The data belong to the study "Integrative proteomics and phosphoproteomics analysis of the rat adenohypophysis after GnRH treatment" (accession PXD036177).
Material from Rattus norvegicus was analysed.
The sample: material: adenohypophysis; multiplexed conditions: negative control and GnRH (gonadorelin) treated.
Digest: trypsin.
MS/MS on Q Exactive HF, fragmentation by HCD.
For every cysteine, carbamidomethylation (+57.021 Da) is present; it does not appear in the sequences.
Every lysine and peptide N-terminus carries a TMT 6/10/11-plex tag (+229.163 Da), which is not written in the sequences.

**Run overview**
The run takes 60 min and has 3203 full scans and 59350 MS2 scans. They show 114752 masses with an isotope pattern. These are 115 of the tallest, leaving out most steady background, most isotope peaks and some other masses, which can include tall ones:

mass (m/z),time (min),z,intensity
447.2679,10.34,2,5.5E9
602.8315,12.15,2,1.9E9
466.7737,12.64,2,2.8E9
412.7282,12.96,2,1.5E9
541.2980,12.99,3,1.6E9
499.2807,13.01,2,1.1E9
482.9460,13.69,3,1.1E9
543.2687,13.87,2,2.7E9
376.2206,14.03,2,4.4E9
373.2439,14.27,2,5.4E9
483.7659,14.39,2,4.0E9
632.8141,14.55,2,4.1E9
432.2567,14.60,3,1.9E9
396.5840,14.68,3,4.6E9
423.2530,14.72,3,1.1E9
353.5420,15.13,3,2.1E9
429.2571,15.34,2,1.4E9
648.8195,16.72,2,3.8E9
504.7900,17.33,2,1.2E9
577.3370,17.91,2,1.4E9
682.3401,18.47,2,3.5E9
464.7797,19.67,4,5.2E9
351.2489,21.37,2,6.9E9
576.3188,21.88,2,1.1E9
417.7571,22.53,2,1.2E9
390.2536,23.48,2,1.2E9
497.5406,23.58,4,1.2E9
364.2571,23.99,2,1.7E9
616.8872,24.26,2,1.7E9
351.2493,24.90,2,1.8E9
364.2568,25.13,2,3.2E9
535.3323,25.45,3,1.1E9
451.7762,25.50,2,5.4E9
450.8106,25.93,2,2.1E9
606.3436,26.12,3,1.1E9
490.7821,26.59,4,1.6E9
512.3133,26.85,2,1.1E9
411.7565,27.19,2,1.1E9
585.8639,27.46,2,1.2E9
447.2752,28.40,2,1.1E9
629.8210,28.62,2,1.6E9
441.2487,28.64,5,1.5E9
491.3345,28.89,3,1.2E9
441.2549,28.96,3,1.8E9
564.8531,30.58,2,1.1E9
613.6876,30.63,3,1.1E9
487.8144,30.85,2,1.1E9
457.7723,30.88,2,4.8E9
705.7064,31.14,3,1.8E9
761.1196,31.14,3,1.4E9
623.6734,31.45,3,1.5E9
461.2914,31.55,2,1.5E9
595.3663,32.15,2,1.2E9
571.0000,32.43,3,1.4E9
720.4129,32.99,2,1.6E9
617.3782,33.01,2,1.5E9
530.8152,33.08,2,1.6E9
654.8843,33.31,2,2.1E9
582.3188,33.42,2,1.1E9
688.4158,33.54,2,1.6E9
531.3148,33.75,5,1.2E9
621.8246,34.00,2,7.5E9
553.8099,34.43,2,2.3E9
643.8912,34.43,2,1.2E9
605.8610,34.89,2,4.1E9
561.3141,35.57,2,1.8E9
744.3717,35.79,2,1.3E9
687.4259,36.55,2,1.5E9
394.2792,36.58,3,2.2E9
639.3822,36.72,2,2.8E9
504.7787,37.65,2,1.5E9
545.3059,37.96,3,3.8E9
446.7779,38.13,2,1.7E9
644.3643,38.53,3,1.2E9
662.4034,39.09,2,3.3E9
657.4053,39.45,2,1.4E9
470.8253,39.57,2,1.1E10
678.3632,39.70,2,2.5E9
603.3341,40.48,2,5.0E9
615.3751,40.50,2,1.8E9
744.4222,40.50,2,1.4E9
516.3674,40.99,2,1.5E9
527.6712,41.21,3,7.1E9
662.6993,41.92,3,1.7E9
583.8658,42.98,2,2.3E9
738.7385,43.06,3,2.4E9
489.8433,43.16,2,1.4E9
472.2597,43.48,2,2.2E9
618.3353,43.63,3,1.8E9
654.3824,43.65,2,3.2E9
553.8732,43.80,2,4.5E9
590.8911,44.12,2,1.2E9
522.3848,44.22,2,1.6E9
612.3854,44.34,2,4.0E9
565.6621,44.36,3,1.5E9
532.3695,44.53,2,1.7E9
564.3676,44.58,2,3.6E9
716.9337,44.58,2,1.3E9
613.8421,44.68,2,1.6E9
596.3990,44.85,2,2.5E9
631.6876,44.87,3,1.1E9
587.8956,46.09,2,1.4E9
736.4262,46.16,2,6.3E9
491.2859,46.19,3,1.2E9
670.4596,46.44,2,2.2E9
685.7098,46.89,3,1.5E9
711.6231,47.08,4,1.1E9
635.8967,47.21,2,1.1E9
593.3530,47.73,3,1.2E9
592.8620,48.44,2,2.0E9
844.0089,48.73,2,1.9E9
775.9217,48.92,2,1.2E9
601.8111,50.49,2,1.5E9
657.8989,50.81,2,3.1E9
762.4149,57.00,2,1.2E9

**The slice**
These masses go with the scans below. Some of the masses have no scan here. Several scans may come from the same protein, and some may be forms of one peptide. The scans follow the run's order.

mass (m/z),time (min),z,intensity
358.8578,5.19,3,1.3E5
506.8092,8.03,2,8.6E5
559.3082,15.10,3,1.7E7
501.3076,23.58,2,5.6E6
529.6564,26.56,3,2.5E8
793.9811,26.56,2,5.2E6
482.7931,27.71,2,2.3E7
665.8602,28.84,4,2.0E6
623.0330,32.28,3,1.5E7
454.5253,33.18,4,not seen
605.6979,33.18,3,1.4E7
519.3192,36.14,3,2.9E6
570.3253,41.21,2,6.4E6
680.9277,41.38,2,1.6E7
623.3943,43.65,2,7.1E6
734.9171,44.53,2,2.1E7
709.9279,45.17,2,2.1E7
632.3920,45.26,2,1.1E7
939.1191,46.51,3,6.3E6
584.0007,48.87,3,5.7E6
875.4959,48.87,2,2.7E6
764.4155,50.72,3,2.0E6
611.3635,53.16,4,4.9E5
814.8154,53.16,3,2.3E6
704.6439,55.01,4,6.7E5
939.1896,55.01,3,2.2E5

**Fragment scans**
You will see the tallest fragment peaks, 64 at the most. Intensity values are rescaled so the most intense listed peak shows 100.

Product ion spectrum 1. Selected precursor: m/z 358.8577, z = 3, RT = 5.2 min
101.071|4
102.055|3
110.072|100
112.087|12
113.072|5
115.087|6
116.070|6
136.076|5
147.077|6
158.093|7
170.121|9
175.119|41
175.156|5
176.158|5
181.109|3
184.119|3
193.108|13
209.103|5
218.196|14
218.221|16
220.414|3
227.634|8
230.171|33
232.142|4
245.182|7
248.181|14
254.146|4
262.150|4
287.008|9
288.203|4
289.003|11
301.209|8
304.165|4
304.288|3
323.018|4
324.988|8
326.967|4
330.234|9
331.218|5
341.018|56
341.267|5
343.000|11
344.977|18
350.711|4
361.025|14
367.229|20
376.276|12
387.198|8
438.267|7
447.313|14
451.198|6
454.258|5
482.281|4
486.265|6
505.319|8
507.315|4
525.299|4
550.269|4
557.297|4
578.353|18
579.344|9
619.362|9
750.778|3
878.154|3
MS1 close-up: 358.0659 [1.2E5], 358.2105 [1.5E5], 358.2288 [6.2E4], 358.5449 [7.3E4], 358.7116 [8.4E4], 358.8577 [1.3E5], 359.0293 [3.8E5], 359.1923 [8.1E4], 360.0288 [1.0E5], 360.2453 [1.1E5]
Ranking:
#1 HSAVM[+15.9949]ER (99%)
Marked peaks: 175.119 is y1 | 304.165 is y2 | 451.198 is y3 | 550.269 is y4 | 367.229 is b1 | 184.119 is b1^2 | 454.258 is b2 | 227.634 is b2^2 | 525.299 is b3 | 158.093 is y1-NH3 | 387.198 is y3-CH4SO | 486.265 is y4-CH4SO | 254.146 is b3-H2O^2 | 102.055 is E immonium | 110.072 is H immonium | 112.087 is R-NH3 immonium | 230.171 is tag ion

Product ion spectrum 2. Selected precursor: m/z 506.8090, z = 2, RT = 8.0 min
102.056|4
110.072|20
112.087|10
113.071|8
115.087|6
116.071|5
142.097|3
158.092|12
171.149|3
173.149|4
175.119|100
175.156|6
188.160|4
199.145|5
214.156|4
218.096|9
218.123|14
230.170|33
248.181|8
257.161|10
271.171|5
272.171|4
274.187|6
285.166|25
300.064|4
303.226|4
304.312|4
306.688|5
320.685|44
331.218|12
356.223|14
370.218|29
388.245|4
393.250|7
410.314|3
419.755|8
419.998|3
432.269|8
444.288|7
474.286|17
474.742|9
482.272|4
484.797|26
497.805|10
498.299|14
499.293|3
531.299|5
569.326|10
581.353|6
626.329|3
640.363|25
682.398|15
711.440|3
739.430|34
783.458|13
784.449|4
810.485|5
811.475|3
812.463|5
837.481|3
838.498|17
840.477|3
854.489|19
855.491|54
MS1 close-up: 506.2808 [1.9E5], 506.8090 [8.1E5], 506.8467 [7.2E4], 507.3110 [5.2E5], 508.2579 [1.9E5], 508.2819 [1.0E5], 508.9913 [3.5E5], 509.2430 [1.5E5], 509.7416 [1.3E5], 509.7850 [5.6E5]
Ranking:
#1 TTHAVVR (99%)
Marked peaks: 175.119 is y1 | 274.187 is y2 | 444.288 is y4 | 581.353 is y5 | 682.398 is y6 | 331.218 is b1 | 432.269 is b2 | 569.326 is b3 | 640.363 is b4 | 320.685 is b4^2 | 739.430 is b5 | 370.218 is b5^2 | 838.498 is b6 | 419.755 is b6^2 | 158.092 is y1-NH3 | 257.161 is y2-NH3 | 303.226 is a1 | 711.440 is a5 | 497.805 is p-H2O^2 | 498.299 is p-NH3^2 | 171.149 is int. VV-CO | 199.145 is int. VV | 110.072 is H immonium | 112.087 is R-NH3 immonium | 230.170 is tag ion

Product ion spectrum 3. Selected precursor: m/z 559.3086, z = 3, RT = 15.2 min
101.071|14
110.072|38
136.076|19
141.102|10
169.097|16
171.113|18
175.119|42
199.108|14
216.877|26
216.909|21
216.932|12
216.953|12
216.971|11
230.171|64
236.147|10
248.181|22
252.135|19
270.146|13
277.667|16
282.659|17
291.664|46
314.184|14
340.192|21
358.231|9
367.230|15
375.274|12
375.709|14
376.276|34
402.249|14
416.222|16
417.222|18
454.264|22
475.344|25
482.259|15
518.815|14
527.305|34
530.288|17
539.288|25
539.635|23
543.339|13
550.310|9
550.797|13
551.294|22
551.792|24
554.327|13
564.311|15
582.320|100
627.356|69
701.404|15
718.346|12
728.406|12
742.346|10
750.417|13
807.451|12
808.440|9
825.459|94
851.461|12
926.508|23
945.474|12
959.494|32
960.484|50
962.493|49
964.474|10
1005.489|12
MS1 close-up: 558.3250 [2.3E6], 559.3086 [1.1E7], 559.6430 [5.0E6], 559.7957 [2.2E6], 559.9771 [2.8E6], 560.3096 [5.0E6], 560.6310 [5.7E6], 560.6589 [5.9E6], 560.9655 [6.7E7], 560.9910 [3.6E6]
Ranking:
#1 HSQPATPTPLQNR (99%)
Marked peaks: 175.119 is y1 | 417.222 is y3 | 627.356 is y5 | 314.184 is y5^2 | 728.406 is y6 | 825.459 is y7 | 926.508 is y8 | 367.230 is b1 | 454.264 is b2 | 582.320 is b3 | 291.664 is b3^2 | 340.192 is b4^2 | 750.417 is b5 | 375.709 is b5^2 | 851.461 is b6 | 807.451 is y7-H2O | 808.440 is y7-NH3 | 539.288 is y10-NH3^2 | 564.311 is b3-H2O | 282.659 is b3-H2O^2 | 554.327 is a3 | 141.102 is int. PA-CO | 169.097 is int. PA | 171.113 is int. TP-CO | 199.108 is int. TP | 252.135 is int. PAT-H2O | 270.146 is int. PAT | 101.071 is Q immonium | 110.072 is H immonium | 230.171 is tag ion

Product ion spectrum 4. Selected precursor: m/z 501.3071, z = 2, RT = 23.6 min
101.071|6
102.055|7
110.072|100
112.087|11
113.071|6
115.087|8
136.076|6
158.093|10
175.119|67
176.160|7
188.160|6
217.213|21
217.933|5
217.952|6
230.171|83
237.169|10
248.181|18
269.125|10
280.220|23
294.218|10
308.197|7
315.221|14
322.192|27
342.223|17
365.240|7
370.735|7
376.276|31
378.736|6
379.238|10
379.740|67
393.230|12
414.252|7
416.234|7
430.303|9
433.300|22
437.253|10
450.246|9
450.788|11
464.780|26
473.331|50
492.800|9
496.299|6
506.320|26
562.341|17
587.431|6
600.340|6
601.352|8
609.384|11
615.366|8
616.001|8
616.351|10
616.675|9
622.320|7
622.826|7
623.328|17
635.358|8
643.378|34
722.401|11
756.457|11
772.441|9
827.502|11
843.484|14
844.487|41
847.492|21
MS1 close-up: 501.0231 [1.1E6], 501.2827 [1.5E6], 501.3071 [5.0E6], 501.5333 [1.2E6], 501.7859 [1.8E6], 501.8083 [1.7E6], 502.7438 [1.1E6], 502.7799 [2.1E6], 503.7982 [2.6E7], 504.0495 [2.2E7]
Ranking: none found

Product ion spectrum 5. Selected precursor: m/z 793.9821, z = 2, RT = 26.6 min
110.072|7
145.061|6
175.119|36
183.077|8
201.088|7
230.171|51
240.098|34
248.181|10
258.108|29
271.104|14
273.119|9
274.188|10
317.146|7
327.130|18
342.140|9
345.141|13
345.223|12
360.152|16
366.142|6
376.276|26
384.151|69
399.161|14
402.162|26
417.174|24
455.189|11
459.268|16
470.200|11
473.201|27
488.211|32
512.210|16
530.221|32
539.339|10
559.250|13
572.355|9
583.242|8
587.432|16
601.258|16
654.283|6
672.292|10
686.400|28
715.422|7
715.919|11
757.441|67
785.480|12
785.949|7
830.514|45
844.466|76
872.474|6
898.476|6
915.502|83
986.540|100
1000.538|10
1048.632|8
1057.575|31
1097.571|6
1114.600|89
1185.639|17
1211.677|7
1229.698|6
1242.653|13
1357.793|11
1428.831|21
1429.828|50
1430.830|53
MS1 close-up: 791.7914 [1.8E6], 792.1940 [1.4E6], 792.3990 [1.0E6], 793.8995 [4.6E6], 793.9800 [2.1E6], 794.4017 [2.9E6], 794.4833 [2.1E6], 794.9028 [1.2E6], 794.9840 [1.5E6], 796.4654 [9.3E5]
Ranking:
#1 KQDAFYK (99%)
Marked peaks: 376.276 is y1 | 539.339 is y2 | 686.400 is y3 | 757.441 is y4 | 872.474 is y5 | 1000.538 is y6 | 587.432 is b1 | 830.514 is b3 | 1048.632 is b5 | 1211.677 is b6 | 785.480 is p-NH3^2 | 230.171 is tag ion

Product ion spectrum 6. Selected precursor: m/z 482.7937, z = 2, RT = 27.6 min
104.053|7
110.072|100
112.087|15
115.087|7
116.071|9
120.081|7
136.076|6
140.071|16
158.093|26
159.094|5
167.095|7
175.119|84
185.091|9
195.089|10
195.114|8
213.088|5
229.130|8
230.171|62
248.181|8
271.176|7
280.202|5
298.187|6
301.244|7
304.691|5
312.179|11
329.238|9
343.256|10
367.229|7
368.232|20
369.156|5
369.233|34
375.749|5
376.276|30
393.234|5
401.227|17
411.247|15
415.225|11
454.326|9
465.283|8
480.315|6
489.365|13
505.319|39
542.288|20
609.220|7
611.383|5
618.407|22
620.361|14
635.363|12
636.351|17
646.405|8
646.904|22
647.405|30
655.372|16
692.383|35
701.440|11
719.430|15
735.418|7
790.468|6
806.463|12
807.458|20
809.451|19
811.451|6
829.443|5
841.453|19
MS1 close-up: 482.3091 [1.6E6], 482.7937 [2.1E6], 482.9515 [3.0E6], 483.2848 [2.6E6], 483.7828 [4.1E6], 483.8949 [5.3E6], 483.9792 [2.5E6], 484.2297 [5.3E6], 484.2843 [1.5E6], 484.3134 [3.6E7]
Ranking:
#1 VFSGVAR (90%)
Marked peaks: 175.119 is y1 | 636.351 is y6 | 329.238 is b1 | 620.361 is b4 | 719.430 is b5 | 790.468 is b6 | 158.093 is y1-NH3 | 229.130 is y2-NH3 | 301.244 is a1 | 112.087 is R-NH3 immonium | 120.081 is F immonium | 230.171 is tag ion | 159.094 is y1-NH3+i

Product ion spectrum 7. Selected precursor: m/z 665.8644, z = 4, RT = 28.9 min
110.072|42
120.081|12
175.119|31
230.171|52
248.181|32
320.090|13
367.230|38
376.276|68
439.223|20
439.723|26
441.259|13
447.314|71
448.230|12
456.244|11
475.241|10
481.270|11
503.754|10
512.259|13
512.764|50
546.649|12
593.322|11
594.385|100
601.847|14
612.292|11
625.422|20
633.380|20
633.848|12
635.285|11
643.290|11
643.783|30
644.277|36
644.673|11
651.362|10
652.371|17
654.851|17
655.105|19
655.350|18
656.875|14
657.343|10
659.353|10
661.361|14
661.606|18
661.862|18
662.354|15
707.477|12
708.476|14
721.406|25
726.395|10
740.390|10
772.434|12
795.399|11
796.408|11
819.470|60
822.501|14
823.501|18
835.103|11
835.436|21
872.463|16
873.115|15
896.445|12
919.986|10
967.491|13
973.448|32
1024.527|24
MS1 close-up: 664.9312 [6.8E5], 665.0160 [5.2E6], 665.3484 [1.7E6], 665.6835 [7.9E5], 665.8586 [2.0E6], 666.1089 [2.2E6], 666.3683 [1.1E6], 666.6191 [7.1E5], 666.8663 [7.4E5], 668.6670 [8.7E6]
Ranking: not identified

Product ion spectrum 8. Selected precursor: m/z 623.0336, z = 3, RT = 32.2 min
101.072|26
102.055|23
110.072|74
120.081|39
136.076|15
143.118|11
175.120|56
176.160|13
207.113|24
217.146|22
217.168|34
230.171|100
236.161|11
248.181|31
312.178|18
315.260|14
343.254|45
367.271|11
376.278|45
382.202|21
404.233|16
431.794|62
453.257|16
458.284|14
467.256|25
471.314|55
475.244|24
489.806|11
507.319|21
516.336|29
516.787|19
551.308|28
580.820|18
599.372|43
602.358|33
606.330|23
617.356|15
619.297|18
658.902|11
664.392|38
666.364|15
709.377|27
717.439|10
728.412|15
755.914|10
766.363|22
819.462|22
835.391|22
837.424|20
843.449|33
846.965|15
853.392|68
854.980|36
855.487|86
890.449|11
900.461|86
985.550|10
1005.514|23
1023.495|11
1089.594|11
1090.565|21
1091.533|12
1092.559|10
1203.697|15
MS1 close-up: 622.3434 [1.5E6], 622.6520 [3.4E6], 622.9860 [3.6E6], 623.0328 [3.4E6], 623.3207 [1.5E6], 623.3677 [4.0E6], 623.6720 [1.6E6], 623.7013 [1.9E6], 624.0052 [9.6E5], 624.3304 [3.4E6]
Ranking:
#1 SSFLPEDEKK (99%)
Marked peaks: 376.278 is y1 | 367.271 is y2^2 | 431.794 is y3^2 | 1203.697 is y6 | 602.358 is y6^2 | 658.902 is y7^2 | 404.233 is b2 | 551.308 is b3 | 664.392 is b4 | 1005.514 is b7 | 617.356 is p-NH3^3 | 102.055 is E immonium | 120.081 is F immonium | 230.171 is tag ion

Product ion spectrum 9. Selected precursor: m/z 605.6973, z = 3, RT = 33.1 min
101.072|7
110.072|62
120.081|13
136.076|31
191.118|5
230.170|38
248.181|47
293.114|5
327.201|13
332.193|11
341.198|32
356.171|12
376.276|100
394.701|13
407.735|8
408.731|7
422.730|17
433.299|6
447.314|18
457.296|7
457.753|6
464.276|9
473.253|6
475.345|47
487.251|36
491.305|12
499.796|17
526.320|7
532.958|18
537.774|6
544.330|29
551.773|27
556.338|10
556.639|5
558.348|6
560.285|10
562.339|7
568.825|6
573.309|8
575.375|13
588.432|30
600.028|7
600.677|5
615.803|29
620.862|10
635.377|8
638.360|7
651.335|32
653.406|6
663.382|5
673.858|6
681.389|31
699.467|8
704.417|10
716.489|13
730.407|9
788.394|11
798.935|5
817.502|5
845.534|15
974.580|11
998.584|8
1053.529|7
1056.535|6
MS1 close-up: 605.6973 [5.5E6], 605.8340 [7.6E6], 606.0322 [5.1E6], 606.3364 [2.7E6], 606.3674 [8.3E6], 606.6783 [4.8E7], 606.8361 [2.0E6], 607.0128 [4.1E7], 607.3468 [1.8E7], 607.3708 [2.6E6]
Ranking:
#1 RVAEELALEQAK (99%)
Marked peaks: 376.276 is y1 | 447.314 is y2 | 575.375 is y3 | 704.417 is y4 | 817.502 is y5 | 407.735 is b5^2 | 464.276 is b6^2 | 998.584 is b7 | 499.796 is b7^2 | 556.338 is b8^2 | 620.862 is b9^2 | 558.348 is y3-NH3 | 600.028 is p-NH3^3 | 101.072 is Q immonium | 230.170 is tag ion
Probable second peptide in the scan: NISHYEEQLVK/3 at m/z 606.68, with 457.296 is b2 | 475.345 is y2 | 544.330 is b3 | 588.432 is y3 | 681.389 is b4 | 716.489 is y4 | 845.534 is y5 | 974.580 is y6

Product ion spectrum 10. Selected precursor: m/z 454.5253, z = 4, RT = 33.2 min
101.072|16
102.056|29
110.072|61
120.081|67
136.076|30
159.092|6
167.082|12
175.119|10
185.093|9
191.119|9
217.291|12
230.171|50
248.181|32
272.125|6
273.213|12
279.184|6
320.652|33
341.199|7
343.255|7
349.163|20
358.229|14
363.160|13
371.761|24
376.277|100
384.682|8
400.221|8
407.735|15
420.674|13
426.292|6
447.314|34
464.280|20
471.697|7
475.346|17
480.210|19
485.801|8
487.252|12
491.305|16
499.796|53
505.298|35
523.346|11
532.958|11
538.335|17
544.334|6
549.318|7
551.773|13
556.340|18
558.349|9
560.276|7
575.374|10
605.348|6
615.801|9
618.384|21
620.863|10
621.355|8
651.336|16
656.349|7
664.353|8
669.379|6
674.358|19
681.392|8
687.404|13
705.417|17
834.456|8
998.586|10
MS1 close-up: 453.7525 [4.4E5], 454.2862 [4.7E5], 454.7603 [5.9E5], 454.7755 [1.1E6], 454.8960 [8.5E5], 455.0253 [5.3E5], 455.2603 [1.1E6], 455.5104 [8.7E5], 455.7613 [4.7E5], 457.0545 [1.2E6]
The same neutral mass as scan 9, at another charge and at about the same time. The peaks in common include that scan's b6^2, b7, b7^2, b8^2, b9^2, y1, y2 and y3.
Ranking:
#1 RVAEELALEQAK (99%)
Marked peaks: 376.277 is y1 | 447.314 is y2 | 575.374 is y3 | 407.735 is b5^2 | 464.280 is b6^2 | 998.586 is b7 | 499.796 is b7^2 | 556.340 is b8^2 | 620.863 is b9^2 | 558.349 is y3-NH3 | 621.355 is y9-H2O^2 | 101.072 is Q immonium | 102.056 is E immonium | 230.171 is tag ion

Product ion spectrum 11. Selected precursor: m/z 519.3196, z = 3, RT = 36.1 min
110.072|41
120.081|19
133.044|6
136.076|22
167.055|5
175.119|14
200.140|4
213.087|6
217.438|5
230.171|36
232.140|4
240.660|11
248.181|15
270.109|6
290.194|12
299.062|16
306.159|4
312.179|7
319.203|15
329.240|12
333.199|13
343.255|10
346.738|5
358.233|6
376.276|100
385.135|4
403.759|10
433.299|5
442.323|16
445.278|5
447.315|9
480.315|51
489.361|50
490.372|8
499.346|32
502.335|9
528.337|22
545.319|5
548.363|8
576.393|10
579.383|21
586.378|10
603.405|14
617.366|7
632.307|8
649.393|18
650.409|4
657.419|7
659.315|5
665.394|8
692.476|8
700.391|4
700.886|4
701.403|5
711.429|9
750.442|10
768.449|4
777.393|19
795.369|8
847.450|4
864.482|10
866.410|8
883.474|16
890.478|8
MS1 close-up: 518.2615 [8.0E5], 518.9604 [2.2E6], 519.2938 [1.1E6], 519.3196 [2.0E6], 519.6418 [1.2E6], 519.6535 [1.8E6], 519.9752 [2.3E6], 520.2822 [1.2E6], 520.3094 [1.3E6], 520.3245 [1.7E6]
Ranking:
#1 LHVLNTCLK (99%)
Marked peaks: 376.276 is y1 | 489.361 is y2 | 649.393 is y3 | 750.442 is y4 | 864.482 is y5 | 343.255 is b1 | 480.315 is b2 | 240.660 is b2^2 | 579.383 is b3 | 290.194 is b3^2 | 346.738 is b4^2 | 403.759 is b5^2 | 847.450 is y5-NH3 | 445.278 is b6-H2O^2 | 110.072 is H immonium | 133.044 is C(cam) immonium | 230.171 is tag ion
Probable second peptide in the scan: VLGPDGDANLK/3 at m/z 519.64, with 442.323 is b2 | 499.346 is b3 | 603.405 is y3 | 711.429 is b5 | 768.449 is b6 | 883.474 is b7

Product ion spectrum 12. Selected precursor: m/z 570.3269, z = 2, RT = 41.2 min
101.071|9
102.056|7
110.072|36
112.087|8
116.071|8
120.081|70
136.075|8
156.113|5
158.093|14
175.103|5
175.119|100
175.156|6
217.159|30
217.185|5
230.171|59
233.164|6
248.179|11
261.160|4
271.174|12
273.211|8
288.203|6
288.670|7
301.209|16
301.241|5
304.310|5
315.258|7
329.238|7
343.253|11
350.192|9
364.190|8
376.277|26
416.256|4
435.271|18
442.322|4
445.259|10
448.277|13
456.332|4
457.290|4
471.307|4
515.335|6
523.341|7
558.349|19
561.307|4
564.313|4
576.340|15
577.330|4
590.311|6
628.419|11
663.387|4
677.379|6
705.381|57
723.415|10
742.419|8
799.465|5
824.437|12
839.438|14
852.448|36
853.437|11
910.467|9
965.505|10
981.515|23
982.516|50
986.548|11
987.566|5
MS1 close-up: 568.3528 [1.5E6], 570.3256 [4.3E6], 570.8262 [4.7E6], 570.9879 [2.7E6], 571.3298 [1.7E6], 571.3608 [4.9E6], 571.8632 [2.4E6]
Ranking:
#1 AFQEFIR (99%)
Marked peaks: 175.119 is y1 | 288.203 is y2 | 435.271 is y3 | 564.313 is y4 | 839.438 is y6 | 301.209 is b1 | 448.277 is b2 | 576.340 is b3 | 705.381 is b4 | 852.448 is b5 | 158.093 is y1-NH3 | 271.174 is y2-NH3 | 273.211 is a1 | 677.379 is a4 | 233.164 is int. FI-CO | 261.160 is int. FI | 101.071 is Q immonium | 102.056 is E immonium | 112.087 is R-NH3 immonium | 120.081 is F immonium | 230.171 is tag ion

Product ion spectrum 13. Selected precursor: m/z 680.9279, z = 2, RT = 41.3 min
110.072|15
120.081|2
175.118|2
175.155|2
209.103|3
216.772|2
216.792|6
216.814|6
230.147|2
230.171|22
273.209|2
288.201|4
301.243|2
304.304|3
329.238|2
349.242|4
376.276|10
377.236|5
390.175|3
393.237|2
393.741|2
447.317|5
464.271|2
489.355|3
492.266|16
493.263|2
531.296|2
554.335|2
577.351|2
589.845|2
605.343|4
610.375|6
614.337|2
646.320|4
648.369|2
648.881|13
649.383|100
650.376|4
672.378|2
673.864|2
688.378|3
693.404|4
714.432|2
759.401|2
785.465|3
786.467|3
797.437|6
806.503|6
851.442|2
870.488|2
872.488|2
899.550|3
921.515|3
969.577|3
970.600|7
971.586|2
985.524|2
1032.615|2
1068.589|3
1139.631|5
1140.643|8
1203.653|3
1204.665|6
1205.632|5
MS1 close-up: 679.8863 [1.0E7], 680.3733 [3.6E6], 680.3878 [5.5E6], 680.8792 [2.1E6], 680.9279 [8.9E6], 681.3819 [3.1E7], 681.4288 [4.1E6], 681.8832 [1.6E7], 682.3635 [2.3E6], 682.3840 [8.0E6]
Ranking:
#1 VSDDIIIK (90%)
Marked peaks: 376.276 is y1 | 489.355 is y2 | 1032.615 is y7 | 329.238 is b1 | 531.296 is b3 | 646.320 is b4 | 759.401 is b5 | 872.488 is b6 | 301.243 is a1 | 230.171 is tag ion

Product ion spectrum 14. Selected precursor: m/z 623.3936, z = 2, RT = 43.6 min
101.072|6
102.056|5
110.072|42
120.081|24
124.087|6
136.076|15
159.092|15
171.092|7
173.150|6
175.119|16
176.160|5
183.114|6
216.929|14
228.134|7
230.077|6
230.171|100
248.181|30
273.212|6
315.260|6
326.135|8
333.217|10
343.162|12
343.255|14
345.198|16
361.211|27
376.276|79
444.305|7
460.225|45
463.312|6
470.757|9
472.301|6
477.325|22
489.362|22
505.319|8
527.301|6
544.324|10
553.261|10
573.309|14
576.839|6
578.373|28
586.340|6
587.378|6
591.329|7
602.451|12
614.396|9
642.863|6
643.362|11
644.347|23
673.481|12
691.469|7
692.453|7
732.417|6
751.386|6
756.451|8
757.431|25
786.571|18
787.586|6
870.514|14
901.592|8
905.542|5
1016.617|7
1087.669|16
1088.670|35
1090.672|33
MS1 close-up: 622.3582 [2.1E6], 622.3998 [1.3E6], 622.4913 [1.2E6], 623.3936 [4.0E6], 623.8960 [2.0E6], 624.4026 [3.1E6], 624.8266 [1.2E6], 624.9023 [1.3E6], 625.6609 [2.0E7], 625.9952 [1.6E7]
Ranking:
#1 DDIALLK (55%)
#2 DDLALLK (40%)
The I/L forms fit the peaks equally well.
Marked peaks, assuming the first: 376.276 is y1 | 489.362 is y2 | 673.481 is y4 | 786.571 is y5 | 901.592 is y6 | 345.198 is b1 | 460.225 is b2 | 573.309 is b3 | 644.347 is b4 | 757.431 is b5 | 870.514 is b6 | 614.396 is p-H2O^2 | 230.171 is tag ion

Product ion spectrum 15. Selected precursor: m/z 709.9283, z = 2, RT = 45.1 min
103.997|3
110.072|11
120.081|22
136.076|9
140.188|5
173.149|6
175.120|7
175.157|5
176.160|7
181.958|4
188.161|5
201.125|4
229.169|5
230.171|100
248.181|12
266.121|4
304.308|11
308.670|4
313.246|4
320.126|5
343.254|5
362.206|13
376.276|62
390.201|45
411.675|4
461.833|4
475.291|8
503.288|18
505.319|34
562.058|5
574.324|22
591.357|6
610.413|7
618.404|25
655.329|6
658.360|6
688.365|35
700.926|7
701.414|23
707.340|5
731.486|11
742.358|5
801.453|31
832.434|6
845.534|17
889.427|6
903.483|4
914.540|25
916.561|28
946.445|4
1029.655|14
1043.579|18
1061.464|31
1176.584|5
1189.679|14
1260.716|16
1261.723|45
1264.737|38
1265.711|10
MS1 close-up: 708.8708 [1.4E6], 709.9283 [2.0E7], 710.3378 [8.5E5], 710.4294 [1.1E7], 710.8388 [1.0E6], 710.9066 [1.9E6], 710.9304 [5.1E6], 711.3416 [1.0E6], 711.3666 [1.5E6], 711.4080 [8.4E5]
Ranking:
#1 CLANLIEK (99%)
Marked peaks: 376.276 is y1 | 505.319 is y2 | 618.404 is y3 | 731.486 is y4 | 845.534 is y5 | 916.561 is y6 | 1029.655 is y7 | 390.201 is b1 | 503.288 is b2 | 574.324 is b3 | 688.365 is b4 | 801.453 is b5 | 914.540 is b6 | 1043.579 is b7 | 362.206 is a1 | 475.291 is a2 | 700.926 is p-H2O^2 | 701.414 is p-NH3^2 | 230.171 is tag ion

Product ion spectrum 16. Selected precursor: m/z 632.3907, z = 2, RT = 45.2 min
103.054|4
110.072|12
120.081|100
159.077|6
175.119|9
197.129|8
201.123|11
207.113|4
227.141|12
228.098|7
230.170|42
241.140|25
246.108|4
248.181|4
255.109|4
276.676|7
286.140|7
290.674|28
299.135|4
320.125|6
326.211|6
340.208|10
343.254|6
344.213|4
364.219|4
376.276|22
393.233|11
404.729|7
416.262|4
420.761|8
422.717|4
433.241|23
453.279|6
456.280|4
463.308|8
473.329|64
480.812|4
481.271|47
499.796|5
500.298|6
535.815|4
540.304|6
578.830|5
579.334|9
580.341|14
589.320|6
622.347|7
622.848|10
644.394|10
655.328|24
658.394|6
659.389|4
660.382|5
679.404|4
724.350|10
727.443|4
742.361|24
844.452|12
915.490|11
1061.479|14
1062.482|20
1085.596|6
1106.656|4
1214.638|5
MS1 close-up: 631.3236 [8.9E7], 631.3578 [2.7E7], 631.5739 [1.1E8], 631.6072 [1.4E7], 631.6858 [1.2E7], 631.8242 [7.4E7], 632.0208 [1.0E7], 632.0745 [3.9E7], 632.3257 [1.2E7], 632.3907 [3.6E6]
Ranking:
#1 LMDVISK (90%)
Marked peaks: 376.276 is y1 | 463.308 is y2 | 343.254 is b1 | 589.320 is b3 | 456.280 is b2-H2O | 230.170 is tag ion

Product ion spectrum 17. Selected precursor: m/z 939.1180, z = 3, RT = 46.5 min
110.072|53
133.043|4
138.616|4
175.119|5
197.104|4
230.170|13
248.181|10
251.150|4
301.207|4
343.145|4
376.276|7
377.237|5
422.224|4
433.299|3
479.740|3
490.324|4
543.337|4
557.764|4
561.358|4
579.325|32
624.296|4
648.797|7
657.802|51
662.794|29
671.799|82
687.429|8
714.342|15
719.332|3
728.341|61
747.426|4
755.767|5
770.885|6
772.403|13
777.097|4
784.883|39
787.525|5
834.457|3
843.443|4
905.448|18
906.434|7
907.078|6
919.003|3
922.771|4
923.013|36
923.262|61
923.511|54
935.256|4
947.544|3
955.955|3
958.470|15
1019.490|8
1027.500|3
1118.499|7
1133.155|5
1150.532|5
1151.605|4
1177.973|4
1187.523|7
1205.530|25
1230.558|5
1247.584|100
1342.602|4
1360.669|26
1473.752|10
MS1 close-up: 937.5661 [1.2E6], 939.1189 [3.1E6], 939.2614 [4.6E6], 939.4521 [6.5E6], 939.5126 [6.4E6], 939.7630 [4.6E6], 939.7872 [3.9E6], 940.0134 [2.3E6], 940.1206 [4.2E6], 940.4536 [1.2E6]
Ranking:
#1 ALENDADCSHLLPMNPNDGSLFR (99%)
Marked peaks: 175.119 is y1 | 579.325 is y5 | 905.448 is y8 | 1019.490 is y9 | 1150.532 is y10 | 1247.584 is y11 | 624.296 is y11^2 | 1360.669 is y12 | 1473.752 is y13 | 301.207 is b1 | 543.337 is b3 | 772.403 is b5 | 843.443 is b6 | 958.470 is b7 | 1118.499 is b8 | 1205.530 is b9 | 1342.602 is b10 | 671.799 is b10^2 | 728.341 is b11^2 | 784.883 is b12^2 | 955.955 is b15^2 | 1230.558 is y11-NH3 | 1187.523 is b9-H2O | 662.794 is b10-H2O^2 | 719.332 is b11-H2O^2 | 251.150 is int. HL | 343.145 is int. PMN | 110.072 is H immonium | 133.043 is C(cam) immonium | 230.170 is tag ion

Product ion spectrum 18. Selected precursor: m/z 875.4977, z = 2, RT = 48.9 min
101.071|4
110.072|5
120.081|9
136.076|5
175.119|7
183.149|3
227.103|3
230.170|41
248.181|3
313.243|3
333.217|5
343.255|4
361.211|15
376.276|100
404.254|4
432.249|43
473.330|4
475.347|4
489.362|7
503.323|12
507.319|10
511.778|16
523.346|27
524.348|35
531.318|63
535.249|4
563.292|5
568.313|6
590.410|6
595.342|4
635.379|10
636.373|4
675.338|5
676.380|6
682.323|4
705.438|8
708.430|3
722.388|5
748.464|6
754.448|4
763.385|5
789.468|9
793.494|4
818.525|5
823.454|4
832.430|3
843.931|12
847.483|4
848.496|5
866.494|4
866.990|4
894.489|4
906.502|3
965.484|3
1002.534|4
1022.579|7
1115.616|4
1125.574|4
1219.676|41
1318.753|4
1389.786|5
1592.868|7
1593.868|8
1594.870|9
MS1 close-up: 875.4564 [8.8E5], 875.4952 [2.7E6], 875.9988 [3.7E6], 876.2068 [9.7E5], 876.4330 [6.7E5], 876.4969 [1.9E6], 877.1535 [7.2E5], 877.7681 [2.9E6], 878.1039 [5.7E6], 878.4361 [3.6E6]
Ranking:
#1 MAVPTCLLQMK (99%)
Marked peaks: 376.276 is y1 | 507.319 is y2 | 635.379 is y3 | 748.464 is y4 | 1219.676 is y8 | 1318.753 is y9 | 1389.786 is y10 | 361.211 is b1 | 432.249 is b2 | 531.318 is b3 | 1002.534 is b7 | 1115.616 is b8 | 333.217 is a1 | 404.254 is a2 | 503.323 is a3 | 866.494 is p-H2O^2 | 866.990 is p-NH3^2 | 101.071 is Q immonium | 230.170 is tag ion

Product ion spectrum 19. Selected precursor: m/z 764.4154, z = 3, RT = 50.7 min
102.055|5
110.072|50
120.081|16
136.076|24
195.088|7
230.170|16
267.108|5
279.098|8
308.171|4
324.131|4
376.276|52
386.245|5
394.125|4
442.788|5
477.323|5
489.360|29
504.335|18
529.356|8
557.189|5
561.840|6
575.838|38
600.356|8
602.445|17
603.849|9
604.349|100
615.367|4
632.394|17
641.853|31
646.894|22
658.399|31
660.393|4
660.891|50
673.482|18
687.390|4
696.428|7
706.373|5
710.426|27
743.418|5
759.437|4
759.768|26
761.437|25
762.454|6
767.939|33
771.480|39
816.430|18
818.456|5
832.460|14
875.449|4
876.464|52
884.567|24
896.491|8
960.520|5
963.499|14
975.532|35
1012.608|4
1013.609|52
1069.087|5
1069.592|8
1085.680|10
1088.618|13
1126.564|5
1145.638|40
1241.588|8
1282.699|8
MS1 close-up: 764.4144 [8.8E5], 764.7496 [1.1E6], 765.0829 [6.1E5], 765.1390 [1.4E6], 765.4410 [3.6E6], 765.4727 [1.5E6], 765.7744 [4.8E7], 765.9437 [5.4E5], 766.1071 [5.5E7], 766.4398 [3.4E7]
Ranking:
#1 AEGISEFYDYDVALIK (99%)
Marked peaks: 376.276 is y1 | 489.360 is y2 | 602.445 is y3 | 673.482 is y4 | 600.356 is b4 | 687.390 is b5 | 816.430 is b6 | 963.499 is b7 | 1126.564 is b8 | 1241.588 is b9 | 102.055 is E immonium | 120.081 is F immonium | 136.076 is Y immonium | 230.170 is tag ion

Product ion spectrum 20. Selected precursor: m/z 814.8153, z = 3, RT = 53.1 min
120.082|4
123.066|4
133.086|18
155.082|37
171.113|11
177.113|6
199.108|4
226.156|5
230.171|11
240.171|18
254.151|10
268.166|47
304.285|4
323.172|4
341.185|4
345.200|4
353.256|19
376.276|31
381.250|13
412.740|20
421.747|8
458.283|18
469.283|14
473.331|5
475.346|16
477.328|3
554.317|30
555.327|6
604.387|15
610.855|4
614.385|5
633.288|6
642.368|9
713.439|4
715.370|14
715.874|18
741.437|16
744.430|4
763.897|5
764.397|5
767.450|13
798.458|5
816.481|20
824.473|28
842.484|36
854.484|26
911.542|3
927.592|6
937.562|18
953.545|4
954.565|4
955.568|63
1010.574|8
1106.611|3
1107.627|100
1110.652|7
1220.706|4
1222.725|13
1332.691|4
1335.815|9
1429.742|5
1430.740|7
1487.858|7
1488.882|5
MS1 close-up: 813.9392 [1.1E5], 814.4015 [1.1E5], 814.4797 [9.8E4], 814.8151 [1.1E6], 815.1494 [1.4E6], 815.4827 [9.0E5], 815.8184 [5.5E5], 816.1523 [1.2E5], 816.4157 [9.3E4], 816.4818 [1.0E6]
Ranking:
#1 DIPSVTIPGLIPGVSYEVK (99%)
Marked peaks: 376.276 is y1 | 475.346 is y2 | 604.387 is y3 | 767.450 is y4 | 854.484 is y5 | 953.545 is y6 | 1010.574 is y7 | 1107.627 is y8 | 554.317 is y8^2 | 1220.706 is y9 | 610.855 is y9^2 | 1487.858 is y12 | 744.430 is y12^2 | 345.200 is b1 | 458.283 is b2 | 642.368 is b4 | 741.437 is b5 | 842.484 is b6 | 955.568 is b7 | 1222.725 is b10 | 1335.815 is b11 | 824.473 is b6-H2O | 937.562 is b7-H2O | 713.439 is a5 | 155.082 is int. PG | 171.113 is int. GL | 254.151 is int. PGV | 268.166 is int. IPG | 341.185 is int. PGVS | 381.250 is int. IPGL | 633.288 is int. PGVSYE | 230.171 is tag ion

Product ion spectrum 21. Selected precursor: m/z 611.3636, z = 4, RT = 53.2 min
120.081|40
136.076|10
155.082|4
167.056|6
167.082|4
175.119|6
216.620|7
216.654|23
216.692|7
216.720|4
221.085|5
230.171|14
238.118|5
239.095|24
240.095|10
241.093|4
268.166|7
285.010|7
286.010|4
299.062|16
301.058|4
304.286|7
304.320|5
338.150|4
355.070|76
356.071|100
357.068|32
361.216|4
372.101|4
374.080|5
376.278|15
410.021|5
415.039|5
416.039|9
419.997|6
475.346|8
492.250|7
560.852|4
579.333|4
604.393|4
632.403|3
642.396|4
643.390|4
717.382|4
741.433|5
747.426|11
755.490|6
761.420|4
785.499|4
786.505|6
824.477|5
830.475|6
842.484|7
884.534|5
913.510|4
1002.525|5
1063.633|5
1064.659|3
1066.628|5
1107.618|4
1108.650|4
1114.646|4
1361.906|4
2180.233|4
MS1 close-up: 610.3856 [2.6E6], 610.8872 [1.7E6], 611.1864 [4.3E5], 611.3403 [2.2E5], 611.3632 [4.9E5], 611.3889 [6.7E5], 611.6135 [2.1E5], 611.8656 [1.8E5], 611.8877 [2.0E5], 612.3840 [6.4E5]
Same neutral mass as scan 20, at another charge and at about the same time. Shared peaks include that scan's b5, b6, y1, y2, y3 and y8.
Ranking:
#1 DIPSVTIPGLIPGVSYEVK (90%)
Marked peaks: 376.278 is y1 | 475.346 is y2 | 604.393 is y3 | 1107.618 is y8 | 741.433 is b5 | 842.484 is b6 | 824.477 is b6-H2O | 136.076 is Y immonium | 230.171 is tag ion

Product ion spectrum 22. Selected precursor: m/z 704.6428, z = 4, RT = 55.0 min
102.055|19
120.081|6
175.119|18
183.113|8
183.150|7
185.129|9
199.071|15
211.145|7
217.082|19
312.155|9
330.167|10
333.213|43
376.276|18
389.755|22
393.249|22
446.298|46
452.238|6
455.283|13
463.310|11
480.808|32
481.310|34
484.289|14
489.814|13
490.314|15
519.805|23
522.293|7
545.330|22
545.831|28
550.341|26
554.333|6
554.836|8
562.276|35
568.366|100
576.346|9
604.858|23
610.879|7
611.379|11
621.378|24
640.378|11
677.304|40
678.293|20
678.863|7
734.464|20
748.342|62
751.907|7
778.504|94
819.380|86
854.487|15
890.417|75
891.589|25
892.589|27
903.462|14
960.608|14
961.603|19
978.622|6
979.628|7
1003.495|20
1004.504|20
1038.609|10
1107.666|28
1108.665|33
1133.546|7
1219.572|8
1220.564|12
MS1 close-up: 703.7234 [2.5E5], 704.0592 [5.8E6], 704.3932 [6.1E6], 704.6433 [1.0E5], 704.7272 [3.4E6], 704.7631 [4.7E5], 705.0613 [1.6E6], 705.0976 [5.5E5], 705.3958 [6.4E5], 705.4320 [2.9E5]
Ranking:
#1 DLSSAEAILALFPENFHQNLK (60%)
#2 anything else (40%)
Marked peaks: 376.276 is y1 | 751.907 is y10^2 | 903.462 is b7 | 102.055 is E immonium | 120.081 is F immonium
Probable second peptide in the scan: ILDPEGLALGAVIASSK/3 at m/z 704.76, with 463.310 is y2 | 550.341 is y3 | 621.378 is y4 | 734.464 is y5 | 854.487 is b6 | 1038.609 is b8

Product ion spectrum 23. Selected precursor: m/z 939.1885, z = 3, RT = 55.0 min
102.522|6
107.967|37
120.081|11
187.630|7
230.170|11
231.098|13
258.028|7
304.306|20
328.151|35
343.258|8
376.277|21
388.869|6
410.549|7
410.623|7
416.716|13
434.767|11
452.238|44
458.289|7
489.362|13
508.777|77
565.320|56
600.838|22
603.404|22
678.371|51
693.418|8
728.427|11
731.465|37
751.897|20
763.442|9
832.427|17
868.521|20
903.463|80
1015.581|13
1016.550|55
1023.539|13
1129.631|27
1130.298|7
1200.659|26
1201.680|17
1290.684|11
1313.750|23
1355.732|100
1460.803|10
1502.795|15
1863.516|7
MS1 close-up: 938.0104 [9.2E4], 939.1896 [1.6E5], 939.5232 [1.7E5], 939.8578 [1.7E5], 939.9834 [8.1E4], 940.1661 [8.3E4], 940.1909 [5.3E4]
Ranking:
#1 DLSSAEAILALFPENFHQNLK (98%)
Marked peaks: 376.277 is y1 | 489.362 is y2 | 603.404 is y3 | 731.465 is y4 | 868.521 is y5 | 434.767 is y5^2 | 1015.581 is y6 | 565.320 is y7^2 | 1355.732 is y9 | 678.371 is y9^2 | 1502.795 is y10 | 751.897 is y10^2 | 458.289 is b2 | 832.427 is b6 | 903.463 is b7 | 1016.550 is b8 | 1129.631 is b9 | 1200.659 is b10 | 1313.750 is b11 | 1460.803 is b12 | 120.081 is F immonium | 230.170 is tag ion

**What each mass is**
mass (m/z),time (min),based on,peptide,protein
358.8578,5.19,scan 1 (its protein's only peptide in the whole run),HSAVM[+15.9949]ER,Maml1 (rests on one peptide)
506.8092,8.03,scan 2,TTHAVVR,Ada
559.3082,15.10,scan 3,HSQPATPTPLQNR,Pdlim7
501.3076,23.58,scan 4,unassigned,-
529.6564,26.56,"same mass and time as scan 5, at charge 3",KQDAFYK,Chchd3
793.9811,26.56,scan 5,KQDAFYK,Chchd3
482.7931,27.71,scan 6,VFSGVAR,Efl1
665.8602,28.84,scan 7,unassigned,-
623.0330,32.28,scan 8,SSFLPEDEKK,Ada
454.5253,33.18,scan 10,RVAEELALEQAK,Chchd3
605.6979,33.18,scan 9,RVAEELALEQAK,Chchd3
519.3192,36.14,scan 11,LHVLNTCLK,Fastkd2
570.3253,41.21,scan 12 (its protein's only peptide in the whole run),AFQEFIR,Trmt2a (rests on one peptide)
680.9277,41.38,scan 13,VSDDIIIK,Pls1
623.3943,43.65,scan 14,DDIALLK (I or L uncertain),Complement C2 (Q7TP05)
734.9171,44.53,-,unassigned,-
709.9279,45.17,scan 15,CLANLIEK,Complement C2 (Q7TP05)
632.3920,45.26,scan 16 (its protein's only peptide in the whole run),LMDVISK,Chpf2 (rests on one peptide)
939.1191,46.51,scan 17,ALENDADCSHLLPMNPNDGSLFR,Pls1
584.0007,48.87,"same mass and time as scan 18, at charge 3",MAVPTCLLQMK,Commd9
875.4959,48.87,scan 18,MAVPTCLLQMK,Commd9
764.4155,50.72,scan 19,AEGISEFYDYDVALIK,Complement C2 (Q7TP05)
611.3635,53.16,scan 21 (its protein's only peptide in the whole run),DIPSVTIPGLIPGVSYEVK,Ptprj (rests on one peptide)
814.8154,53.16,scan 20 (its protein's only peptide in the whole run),DIPSVTIPGLIPGVSYEVK,Ptprj (rests on one peptide)
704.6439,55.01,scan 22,DLSSAEAILALFPENFHQNLK (uncertain),"Commd9, if the peptide is right"
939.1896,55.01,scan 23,DLSSAEAILALFPENFHQNLK,Commd9

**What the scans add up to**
- Scans 2 and 8: 2 peptides of Adenosine deaminase (Ada, Q920P6). These scans cover residues 276-282 and 332-341 of its 352 residues.
- Scans 5, 9 and 10: 2 peptides of Coiled-coil-helix-coiled-coil-helix domain containing 3 (Chchd3, A0A8I6AD55). These scans cover residues 65-76 and 141-147 of its 232 residues.
- Scans 13 and 17: 2 peptides of Plastin 1 (Pls1, A0A0G2QC04). These scans cover residues 135-157 and 525-532 of its 637 residues.
- Scans 14, 15 and 19: 3 peptides of Complement C2 (Q7TP05). These scans cover residues 332-338, 644-651 and 918-933 of its 1116 residues.
- Scans 18 and 23: 2 peptides of COMM domain containing 9 (Commd9, Q3MIE7). These scans cover residues 88-108 and 155-165 of its 211 residues. Scan 22 may belong here too.